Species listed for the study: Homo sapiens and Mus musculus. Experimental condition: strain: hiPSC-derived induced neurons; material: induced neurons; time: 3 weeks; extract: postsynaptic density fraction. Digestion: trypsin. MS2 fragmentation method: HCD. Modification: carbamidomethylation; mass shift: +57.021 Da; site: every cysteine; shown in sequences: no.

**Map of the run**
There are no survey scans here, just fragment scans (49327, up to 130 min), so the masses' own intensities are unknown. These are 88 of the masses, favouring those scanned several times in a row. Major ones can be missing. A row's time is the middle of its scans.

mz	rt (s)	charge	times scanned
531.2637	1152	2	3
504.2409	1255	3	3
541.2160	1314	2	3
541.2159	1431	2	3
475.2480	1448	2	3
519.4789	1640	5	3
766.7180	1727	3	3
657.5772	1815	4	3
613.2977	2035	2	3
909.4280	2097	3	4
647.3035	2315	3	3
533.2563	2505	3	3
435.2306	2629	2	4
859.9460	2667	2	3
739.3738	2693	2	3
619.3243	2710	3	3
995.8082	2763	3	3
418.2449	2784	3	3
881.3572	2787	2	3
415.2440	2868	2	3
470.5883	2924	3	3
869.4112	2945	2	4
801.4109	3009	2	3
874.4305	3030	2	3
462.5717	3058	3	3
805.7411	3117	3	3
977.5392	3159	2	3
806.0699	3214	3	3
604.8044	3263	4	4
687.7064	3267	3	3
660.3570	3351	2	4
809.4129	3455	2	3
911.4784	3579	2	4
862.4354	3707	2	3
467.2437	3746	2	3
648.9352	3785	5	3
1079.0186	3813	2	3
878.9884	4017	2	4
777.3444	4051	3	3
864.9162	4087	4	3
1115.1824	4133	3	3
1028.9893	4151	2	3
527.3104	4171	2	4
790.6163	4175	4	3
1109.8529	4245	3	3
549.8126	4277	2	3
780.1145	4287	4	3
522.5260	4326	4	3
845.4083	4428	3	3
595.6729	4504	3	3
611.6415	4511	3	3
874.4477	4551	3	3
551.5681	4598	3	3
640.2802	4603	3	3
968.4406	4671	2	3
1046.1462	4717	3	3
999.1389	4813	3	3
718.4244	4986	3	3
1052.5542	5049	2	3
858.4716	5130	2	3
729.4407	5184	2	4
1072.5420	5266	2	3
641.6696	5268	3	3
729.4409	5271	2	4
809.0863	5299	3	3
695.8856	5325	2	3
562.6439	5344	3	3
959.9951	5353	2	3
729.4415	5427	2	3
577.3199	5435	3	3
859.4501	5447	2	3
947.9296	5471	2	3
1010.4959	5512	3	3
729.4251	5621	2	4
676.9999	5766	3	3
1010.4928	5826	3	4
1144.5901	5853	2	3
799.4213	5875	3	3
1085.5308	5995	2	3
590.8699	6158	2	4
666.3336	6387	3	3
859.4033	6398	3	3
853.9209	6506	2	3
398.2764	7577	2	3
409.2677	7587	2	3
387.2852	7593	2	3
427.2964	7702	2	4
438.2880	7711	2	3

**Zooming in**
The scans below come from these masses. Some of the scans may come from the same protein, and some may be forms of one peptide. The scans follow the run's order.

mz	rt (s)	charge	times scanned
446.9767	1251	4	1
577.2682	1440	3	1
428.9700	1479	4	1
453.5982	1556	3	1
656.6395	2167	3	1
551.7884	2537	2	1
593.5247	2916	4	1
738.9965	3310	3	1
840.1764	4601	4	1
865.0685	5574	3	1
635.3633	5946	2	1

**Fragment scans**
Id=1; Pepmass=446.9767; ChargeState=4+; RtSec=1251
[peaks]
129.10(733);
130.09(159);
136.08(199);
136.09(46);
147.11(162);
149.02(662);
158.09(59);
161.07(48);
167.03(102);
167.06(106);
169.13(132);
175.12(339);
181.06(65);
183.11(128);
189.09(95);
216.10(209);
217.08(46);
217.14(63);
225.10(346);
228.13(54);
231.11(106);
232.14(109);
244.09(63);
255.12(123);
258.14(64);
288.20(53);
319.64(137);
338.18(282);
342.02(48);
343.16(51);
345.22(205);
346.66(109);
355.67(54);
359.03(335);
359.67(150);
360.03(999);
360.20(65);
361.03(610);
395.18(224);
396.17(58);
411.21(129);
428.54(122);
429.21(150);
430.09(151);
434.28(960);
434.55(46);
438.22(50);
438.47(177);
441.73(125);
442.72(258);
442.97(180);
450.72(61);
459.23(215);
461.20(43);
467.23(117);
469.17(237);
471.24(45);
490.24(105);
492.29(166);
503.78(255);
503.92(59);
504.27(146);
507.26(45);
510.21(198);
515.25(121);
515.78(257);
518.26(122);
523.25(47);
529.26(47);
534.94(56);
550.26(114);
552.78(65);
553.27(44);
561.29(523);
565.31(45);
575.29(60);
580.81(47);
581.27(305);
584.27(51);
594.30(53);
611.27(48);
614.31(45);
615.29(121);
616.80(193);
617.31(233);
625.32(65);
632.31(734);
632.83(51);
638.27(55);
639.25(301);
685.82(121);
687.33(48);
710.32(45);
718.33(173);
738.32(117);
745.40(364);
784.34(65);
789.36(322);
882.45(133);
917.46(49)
Best match: QFHNEVLKAHNEYR - 0.99
Protein: Golgi-associated plant pathogenesis-related protein 1 (GLIPR2, Q9H4G4)
Fragment assignments: 175.12 y1; 789.36 y6; 581.27 y4; 639.25 b5-NH3; 338.18 y2; 442.72 p-NH3 4+; 515.78 y8 2+; 395.18 y6 2+; 459.23 y7 2+; 136.08 immonium Y; 510.21 b4-NH3; 442.97 p-NH3 4+ M+1; 718.33 y5; 359.67 y5 2+; 319.64 b5-H2O 2+; 255.12 b4-H2O 2+; 467.23 y3; 738.32 b6-NH3; 450.72 y7-NH3 2+; 158.09 y1-NH3; 503.92 y12 3+; 396.17 b3-NH3; 638.27 b5-H2O; 594.30 b10-NH3 2+; 343.16 NEV internal; 917.46 y7; 565.31 y9 2+; 507.26 y8-NH3 2+

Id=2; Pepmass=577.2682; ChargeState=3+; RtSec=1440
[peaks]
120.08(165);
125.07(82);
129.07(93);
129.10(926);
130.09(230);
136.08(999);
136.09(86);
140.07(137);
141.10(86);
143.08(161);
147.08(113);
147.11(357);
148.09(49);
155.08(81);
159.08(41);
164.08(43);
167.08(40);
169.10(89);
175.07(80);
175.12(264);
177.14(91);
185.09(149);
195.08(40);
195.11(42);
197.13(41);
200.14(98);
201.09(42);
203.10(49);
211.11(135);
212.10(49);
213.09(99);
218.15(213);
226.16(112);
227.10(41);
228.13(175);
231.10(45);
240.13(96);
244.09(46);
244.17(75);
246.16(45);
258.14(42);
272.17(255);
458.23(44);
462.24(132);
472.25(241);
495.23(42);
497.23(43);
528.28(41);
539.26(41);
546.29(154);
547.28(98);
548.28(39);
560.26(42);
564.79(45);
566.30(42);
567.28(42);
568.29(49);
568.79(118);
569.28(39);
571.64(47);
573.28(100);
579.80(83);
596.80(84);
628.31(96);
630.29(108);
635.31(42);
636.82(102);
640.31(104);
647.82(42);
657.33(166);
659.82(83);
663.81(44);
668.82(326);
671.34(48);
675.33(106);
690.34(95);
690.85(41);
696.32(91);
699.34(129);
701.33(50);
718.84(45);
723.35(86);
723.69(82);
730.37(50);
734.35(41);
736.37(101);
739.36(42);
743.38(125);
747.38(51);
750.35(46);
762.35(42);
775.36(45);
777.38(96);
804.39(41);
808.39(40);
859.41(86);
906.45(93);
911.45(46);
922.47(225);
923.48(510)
Best match: ETYGSGTQYHM[Oxidation]QLAK - 0.99
Protein: Vacuolar protein-sorting-associated protein 36 (VPS36, Q86VN1)
Fragment assignments: 136.08 immonium Y; 129.10 y1-H2O; 147.11 y1; 668.82 y12 2+; 130.09 y1-NH3; 218.15 y2; 640.31 y11 2+; 636.82 y12-CH4SO 2+; 213.09 b2-H2O; 200.14 y2-H2O; 906.45 y7; 596.80 y10 2+; 659.82 y12-H2O 2+; 203.10 a2; 750.35 y13 2+; 564.79 y10-CH4SO 2+; 231.10 b2

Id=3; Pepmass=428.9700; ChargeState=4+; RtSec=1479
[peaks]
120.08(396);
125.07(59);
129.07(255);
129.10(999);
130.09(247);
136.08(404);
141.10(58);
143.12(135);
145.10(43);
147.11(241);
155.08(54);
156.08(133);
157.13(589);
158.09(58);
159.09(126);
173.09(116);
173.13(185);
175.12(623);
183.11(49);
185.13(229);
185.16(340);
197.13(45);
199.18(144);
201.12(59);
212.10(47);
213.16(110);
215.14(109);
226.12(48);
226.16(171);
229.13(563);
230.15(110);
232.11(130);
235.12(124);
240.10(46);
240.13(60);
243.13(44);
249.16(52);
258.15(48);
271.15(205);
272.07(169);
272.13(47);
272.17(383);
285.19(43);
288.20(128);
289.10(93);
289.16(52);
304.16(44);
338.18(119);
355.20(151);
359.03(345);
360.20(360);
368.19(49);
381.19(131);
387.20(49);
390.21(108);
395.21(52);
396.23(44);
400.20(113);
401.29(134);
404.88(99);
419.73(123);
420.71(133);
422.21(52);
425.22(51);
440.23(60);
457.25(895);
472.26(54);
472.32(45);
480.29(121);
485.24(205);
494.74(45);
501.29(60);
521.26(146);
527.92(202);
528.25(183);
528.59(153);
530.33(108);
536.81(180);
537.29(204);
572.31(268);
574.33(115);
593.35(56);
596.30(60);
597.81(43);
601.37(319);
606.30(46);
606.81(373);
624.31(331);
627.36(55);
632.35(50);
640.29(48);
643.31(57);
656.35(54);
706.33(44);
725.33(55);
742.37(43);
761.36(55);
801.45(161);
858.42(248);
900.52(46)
Best match: IQCVPKEPHSFQSR - 0.99
Protein: MYG1 exonuclease (MYG1, Q9HB07)
Fragment assignments: 175.12 y1; 120.08 immonium F; 606.81 y10 2+; 624.31 y5; 858.42 y7; 485.24 y8-H2O 2+; 420.71 y7-H2O 2+; 381.19 y6 2+; 390.21 y3; 404.88 y10 3+; 158.09 y1-NH3; 761.36 y6; 656.35 y11 2+; 606.30 y5-H2O; 597.81 y10-H2O 2+

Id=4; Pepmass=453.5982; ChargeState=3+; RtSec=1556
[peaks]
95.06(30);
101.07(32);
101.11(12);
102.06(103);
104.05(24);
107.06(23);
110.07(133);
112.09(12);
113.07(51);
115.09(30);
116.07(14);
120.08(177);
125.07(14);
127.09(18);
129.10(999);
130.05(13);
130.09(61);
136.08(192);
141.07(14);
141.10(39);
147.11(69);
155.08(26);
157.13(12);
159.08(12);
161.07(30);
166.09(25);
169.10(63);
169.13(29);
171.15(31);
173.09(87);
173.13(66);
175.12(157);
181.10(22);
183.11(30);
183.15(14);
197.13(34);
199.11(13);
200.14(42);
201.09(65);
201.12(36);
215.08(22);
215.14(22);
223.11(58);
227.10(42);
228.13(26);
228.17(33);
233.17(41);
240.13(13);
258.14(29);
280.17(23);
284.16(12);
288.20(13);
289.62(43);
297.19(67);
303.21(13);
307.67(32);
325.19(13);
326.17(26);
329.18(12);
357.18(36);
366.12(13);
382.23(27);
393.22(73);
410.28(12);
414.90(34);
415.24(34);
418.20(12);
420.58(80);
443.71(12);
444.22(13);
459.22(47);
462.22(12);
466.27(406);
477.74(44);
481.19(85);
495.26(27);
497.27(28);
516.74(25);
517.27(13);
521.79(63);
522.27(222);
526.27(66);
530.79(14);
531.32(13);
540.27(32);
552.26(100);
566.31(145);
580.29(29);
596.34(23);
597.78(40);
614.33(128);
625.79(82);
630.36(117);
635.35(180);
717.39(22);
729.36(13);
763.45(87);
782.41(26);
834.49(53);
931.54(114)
Best match: VKAEPAKIEAFR - 0.99
Protein: Phosphoglycerate kinase 1 (PGK1, P00558)
Fragment assignments: 466.27 y8 2+; 522.27 y4; 635.35 y5; 120.08 immonium F; 175.12 y1; 566.31 y10 2+; 630.36 y11 2+; 931.54 y8; 102.06 immonium E; 763.45 y6; 420.58 y11 3+; 393.22 y3; 297.19 PAK internal; 521.79 y9-H2O 2+; 834.49 y7; 141.10 b3-H2O 2+; 228.17 b2; 382.23 y6 2+; 596.34 b6; 530.79 y9 2+; 410.28 PAKI internal; 329.18 KAE internal; 101.11 immonium K; 112.09 immonium R-NH3
Another precursor seems to contribute: HMDPPPAPVQDR (3+, m/z 453.89): 418.20 y3; 481.19 b4; 517.27 y4; 614.33 y5; 782.41 y7

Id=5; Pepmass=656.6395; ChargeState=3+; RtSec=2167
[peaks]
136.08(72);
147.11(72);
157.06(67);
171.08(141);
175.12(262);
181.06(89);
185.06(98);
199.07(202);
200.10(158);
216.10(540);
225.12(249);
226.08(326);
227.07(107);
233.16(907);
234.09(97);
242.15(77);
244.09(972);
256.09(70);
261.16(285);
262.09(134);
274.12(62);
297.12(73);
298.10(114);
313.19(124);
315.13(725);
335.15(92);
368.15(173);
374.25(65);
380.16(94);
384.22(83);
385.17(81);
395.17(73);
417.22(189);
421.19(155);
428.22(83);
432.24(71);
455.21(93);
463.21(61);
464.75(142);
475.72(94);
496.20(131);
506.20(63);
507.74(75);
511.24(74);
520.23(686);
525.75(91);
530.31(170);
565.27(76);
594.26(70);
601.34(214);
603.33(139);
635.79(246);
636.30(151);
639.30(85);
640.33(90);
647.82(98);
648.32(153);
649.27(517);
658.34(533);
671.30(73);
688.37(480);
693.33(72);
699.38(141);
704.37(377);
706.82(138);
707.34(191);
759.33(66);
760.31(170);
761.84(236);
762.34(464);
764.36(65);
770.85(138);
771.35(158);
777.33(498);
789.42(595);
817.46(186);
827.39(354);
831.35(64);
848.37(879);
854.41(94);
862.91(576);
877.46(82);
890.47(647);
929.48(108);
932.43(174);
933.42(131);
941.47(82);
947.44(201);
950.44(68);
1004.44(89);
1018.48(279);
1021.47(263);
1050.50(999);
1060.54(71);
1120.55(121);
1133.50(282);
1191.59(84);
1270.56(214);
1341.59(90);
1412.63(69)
Best match: NEAIQAAHDAVAQEGQCR - 0.99
Protein: Ubiquitin carboxyl-terminal hydrolase isozyme L1 (UCHL1, P09936)
Fragment assignments: 244.09 b2; 848.37 y7; 315.13 b3; 520.23 y4; 862.91 y16 2+; 216.10 a2; 649.27 y5; 777.33 y6; 762.34 y14-NH3 2+; 827.39 y15 2+; 226.08 b2-H2O; 1133.50 y10; 1018.48 y9; 1021.47 b10; 175.12 y1; 635.79 y11 2+; 761.84 y14-H2O 2+; 1270.56 y11; 947.44 y8; 932.43 b9-H2O; 760.31 y6-NH3; 771.35 y14 2+ M+1; 200.10 QA internal; 770.85 y14 2+; 706.82 y13 2+; 933.42 b9-NH3; 313.19 AIQ internal; 1120.55 b11; 298.10 b3-NH3; 227.07 b2-NH3; 475.72 b9 2+; 380.16 y6-H2O 2+; 854.41 y16-NH3 2+; 335.15 y2; 1341.59 y12; 1004.44 b10-NH3; 1191.59 b12; 384.22 AIQA internal; 428.22 b4; 242.15 IQ internal; 511.24 b10 2+; 297.12 b3-H2O; 671.30 y12 2+; 395.17 AAHD internal; 1412.63 y13; 950.44 b9; 759.33 y6-H2O; 463.21 y3
Another precursor seems to contribute: FICTTSAIQNR (2+, m/z 655.83): 261.16 b2; 417.22 y3; 421.19 b3; 530.31 y4; 601.34 y5; 688.37 y6; 789.42 y7; 890.47 y8; 1050.50 y9

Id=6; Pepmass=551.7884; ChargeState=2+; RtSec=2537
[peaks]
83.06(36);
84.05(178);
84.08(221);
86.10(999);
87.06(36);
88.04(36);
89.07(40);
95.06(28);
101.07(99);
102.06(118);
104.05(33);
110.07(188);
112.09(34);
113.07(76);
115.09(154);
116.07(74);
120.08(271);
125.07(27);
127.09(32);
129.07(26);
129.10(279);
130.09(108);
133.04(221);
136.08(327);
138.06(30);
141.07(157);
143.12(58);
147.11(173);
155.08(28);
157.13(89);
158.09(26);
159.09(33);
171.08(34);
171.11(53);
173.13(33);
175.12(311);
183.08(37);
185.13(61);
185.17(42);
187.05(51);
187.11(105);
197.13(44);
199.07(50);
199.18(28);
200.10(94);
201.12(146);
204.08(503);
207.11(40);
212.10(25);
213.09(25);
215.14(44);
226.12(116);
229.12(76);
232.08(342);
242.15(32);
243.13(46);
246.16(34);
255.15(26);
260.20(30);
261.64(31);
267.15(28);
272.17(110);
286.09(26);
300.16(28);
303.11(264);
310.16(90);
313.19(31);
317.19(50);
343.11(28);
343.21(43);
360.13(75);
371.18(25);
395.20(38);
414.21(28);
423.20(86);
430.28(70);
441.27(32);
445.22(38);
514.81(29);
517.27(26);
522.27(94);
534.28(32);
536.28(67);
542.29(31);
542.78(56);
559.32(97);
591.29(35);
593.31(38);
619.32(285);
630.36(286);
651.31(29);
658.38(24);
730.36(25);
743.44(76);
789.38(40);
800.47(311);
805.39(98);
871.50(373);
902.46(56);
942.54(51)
Best match: CAAGLAELAAR - 0.99
Protein: COP9 signalosome complex subunit 1 (GPS1, Q13098)
Fragment assignments: 86.10 immonium L/I; 204.08 a2; 871.50 y9; 232.08 b2; 175.12 y1; 800.47 y8; 630.36 y6; 303.11 b3; 133.04 a1; 84.05 immonium E-H2O; 102.06 immonium E; 101.07 AG-CO internal; 559.32 y5; 200.10 AAG internal; 157.13 LA-CO internal; 743.44 y7; 360.13 b4; 430.28 y4; 185.13 LA internal; 143.12 GL-CO internal; 542.78 p-H2O 2+; 171.11 GL internal; 942.54 y10; 317.19 y3; 243.13 EL internal; 215.14 EL-CO internal; 246.16 y2; 112.09 immonium R-NH3; 242.15 AGL internal; 313.19 AAGL internal; 158.09 y1-NH3; 129.07 AG internal

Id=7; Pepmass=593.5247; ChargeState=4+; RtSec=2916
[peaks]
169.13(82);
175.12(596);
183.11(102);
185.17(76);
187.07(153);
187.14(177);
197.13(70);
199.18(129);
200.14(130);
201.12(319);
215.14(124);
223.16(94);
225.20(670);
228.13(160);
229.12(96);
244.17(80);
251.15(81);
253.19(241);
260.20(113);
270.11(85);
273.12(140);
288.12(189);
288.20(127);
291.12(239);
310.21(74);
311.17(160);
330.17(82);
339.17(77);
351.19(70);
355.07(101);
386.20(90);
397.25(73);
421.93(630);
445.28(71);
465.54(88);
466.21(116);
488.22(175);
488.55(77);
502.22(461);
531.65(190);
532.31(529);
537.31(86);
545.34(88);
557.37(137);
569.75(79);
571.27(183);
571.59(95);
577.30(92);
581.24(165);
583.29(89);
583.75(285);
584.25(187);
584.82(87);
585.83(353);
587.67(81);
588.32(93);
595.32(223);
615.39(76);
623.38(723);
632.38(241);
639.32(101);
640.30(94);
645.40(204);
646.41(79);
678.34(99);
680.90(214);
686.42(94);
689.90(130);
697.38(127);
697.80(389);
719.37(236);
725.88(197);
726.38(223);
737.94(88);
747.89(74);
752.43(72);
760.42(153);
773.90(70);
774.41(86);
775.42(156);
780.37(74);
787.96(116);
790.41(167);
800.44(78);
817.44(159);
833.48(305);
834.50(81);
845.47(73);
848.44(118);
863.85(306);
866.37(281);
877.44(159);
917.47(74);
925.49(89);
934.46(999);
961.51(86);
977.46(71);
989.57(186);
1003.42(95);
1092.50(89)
Best match: RGHDDLGDHYLDCGDLSNALK - 0.99
Protein: COP9 signalosome complex subunit 1 (GPS1, Q13098)
Fragment assignments: 532.31 y5; 502.22 b9 2+; 697.80 b12 2+; 863.85 b15 2+; 583.75 b10 2+; 866.37 b8; 291.12 b5 2+; 645.40 y6; 581.24 b5; 817.44 y8; 760.42 y7; 273.12 SNA internal; 466.21 b4; 260.20 y2; 1003.42 b9; 640.30 b11 2+; 386.20 LSNA internal; 1092.50 y10; 465.54 b12 3+; 445.28 y4; 977.46 y9; 351.19 b3

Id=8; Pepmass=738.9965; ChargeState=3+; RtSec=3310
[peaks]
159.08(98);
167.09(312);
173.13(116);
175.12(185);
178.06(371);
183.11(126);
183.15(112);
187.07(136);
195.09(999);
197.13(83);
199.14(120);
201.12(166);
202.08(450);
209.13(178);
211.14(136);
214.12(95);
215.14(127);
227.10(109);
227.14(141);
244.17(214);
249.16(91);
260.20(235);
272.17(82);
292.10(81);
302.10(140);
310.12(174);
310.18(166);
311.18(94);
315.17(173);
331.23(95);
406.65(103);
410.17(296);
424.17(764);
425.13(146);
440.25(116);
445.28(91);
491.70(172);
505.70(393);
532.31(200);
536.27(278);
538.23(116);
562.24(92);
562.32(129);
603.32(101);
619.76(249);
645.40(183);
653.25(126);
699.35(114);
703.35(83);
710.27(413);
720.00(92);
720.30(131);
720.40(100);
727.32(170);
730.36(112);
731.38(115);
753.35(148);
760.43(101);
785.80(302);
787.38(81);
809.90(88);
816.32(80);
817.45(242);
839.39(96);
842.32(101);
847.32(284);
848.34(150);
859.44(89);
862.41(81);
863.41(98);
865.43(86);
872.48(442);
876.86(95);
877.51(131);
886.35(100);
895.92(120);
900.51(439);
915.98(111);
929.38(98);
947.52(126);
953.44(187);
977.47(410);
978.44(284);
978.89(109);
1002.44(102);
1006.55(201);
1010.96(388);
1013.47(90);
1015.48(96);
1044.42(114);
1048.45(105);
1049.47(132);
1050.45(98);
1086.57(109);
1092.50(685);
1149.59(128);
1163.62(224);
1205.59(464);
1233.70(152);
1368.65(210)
Against scan 7, this peptide measures about 156.10 Da lighter. Shared peaks include that scan's y2, y4, y5, y6, y7, y8, y9 and y10. Shifted by that mass, divided by the ion's charge: that scan's b3 to 195.09 (b2 here), b4 to 310.12 (b3 here), b8 to 710.27 (b7 here), b9 2+ to 424.17 (b8 2+ here), b10 2+ to 505.70 (b9 2+ here).
Best match: GHDDLGDHYLDCGDLSNALK - 0.99
Protein: COP9 signalosome complex subunit 1 (GPS1, Q13098)
Fragment assignments: 195.09 b2; 424.17 b8 2+; 1092.50 y10; 1205.59 y11; 202.08 SN internal; 710.27 b7; 977.47 y9; 505.70 b9 2+; 1010.96 y18 2+; 167.09 a2; 785.80 b14 2+; 619.76 b11 2+; 817.45 y8; 260.20 y2; 1368.65 y12; 532.31 y5; 953.44 y17 2+; 645.40 y6; 310.12 b3; 315.17 LSN internal; 201.12 LS internal; 753.35 y13 2+; 183.11 LS-H2O internal; 895.92 y16 2+; 173.13 LS-CO internal; 538.23 b5; 1002.44 y18-NH3 2+; 760.43 y7; 839.39 y15 2+; 331.23 y3; 876.86 b16-H2O 2+; 562.24 b10 2+; 445.28 y4; 292.10 b3-H2O

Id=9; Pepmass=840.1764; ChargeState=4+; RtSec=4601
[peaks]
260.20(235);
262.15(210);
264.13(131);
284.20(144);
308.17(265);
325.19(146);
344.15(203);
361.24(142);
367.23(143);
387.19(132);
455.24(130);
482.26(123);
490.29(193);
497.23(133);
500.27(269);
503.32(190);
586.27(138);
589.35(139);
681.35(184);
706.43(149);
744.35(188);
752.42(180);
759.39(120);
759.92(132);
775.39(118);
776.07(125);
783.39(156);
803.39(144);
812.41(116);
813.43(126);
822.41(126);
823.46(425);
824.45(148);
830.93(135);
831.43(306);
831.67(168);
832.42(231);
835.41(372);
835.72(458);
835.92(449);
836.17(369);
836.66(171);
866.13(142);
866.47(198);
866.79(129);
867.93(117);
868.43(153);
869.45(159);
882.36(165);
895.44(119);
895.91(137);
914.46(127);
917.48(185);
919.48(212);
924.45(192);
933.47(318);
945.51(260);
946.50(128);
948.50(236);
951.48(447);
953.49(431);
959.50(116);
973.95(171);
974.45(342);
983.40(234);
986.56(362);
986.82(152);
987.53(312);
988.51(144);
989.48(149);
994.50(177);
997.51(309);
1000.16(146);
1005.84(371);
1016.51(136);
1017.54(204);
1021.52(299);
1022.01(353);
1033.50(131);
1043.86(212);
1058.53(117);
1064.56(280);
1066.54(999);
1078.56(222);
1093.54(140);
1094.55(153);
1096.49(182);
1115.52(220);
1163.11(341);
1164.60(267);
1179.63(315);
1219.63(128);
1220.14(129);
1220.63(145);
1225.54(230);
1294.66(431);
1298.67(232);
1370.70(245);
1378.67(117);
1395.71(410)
Best match: QTIGN[Deamidated]SCGTIGLIHAVANNQDKLGFEDGSVLK - 0.45 / Q[Deamidated]TIGNSCGTIGLIHAVANNQDKLGFEDGSVLK - 0.40
Same sequence; the site is what is uncertain.
Protein: Ubiquitin carboxyl-terminal hydrolase isozyme L1 (UCHL1, P09936)
Fragment assignments for the leading candidate: 835.92 p-NH3 4+; 951.48 y9; 1005.84 y29 3+; 836.17 p-NH3 4+ M+1; 1163.11 y22 2+; 933.47 y9-H2O; 1021.52 y19 2+; 1064.56 y10; 308.17 HAV internal; 1370.70 b26 2+; 948.50 y27 3+; 260.20 y2; 1298.67 y25 2+; 832.42 y15 2+; 919.48 y26 3+; 503.32 y5; 917.48 y17 2+; 681.35 y19 3+; 868.43 y16 2+ M+1; 986.82 y28 3+; 325.19 b3-H2O; 803.39 b16-H2O 2+; 284.20 IGL internal; 866.13 y25 3+; 497.23 b5-H2O; 387.19 TIGN[Deamidated] internal; 1033.50 b30 3+; 813.43 y23 3+; 775.39 y14 2+; 867.93 y16 2+; 812.41 b16 2+

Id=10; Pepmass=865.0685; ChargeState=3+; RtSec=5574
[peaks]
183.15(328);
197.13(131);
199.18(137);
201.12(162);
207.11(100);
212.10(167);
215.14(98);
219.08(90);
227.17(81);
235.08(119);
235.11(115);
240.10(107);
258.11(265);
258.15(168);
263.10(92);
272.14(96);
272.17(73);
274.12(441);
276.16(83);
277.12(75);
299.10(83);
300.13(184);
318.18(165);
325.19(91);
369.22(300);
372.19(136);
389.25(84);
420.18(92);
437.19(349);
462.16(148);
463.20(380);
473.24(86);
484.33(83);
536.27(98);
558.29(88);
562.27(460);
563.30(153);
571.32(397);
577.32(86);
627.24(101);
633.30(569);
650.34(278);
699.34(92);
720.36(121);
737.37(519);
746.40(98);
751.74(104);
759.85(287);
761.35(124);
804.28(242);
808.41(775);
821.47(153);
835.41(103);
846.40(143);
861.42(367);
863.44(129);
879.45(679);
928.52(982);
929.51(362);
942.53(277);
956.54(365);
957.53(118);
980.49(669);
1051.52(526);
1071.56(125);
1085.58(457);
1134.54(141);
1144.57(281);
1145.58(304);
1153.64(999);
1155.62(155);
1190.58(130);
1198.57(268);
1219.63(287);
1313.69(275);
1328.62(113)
Best match: not identified

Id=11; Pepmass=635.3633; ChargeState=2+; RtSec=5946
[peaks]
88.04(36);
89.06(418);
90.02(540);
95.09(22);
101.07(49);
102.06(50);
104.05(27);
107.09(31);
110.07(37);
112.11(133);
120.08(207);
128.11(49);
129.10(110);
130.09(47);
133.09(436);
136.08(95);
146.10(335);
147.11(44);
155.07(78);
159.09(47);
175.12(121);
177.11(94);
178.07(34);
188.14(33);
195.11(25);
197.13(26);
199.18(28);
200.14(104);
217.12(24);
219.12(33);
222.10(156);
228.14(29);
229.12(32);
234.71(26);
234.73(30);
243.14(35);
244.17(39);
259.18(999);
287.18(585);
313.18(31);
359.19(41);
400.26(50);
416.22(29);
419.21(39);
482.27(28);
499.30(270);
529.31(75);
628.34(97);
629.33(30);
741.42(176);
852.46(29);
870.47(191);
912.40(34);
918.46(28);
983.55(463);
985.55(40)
Best match: [Delta:H(2)C(2)]-LFLELEPQVR - 0.85
Protein: COP9 signalosome complex subunit 1 (GPS1, Q13098)
Fragment assignments: 259.18 a2; 287.18 b2; 983.55 y8; 499.30 y4; 120.08 immonium F; 870.47 y7; 741.42 y6; 112.11 a1; 175.12 y1; 200.14 QV-CO internal; 628.34 y5; 529.31 b4; 102.06 immonium E; 400.26 b3; 101.07 immonium Q; 243.14 LE internal; 228.14 QV internal; 852.46 y7-H2O; 482.27 y4-NH3

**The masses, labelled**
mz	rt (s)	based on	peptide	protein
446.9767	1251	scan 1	QFHNEVLKAHNEYR	GLIPR2
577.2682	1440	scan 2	ETYGSGTQYHM[Oxidation]QLAK	VPS36
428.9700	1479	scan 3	IQCVPKEPHSFQSR	MYG1
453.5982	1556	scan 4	VKAEPAKIEAFR	PGK1
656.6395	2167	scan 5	NEAIQAAHDAVAQEGQCR	UCHL1
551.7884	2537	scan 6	CAAGLAELAAR	GPS1
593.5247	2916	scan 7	RGHDDLGDHYLDCGDLSNALK	GPS1
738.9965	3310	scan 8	GHDDLGDHYLDCGDLSNALK	GPS1
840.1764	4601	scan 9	QTIGN[Deamidated]SCGTIGLIHAVANNQDKLGFEDGSVLK (site uncertain)	UCHL1
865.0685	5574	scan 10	unknown	-
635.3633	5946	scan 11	[Delta:H(2)C(2)]-LFLELEPQVR	GPS1

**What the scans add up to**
- Scans 5 and 9: 2 peptides of Ubiquitin carboxyl-terminal hydrolase isozyme L1 (UCHL1, P09936). These scans cover residues 84-115 and 136-153 of its 223 residues.
- Scans 6, 7, 8 and 11: 4 peptides of COP9 signalosome complex subunit 1 (GPS1, Q13098). These scans cover residues 163-183, 251-261 and 318-327 of its 491 residues.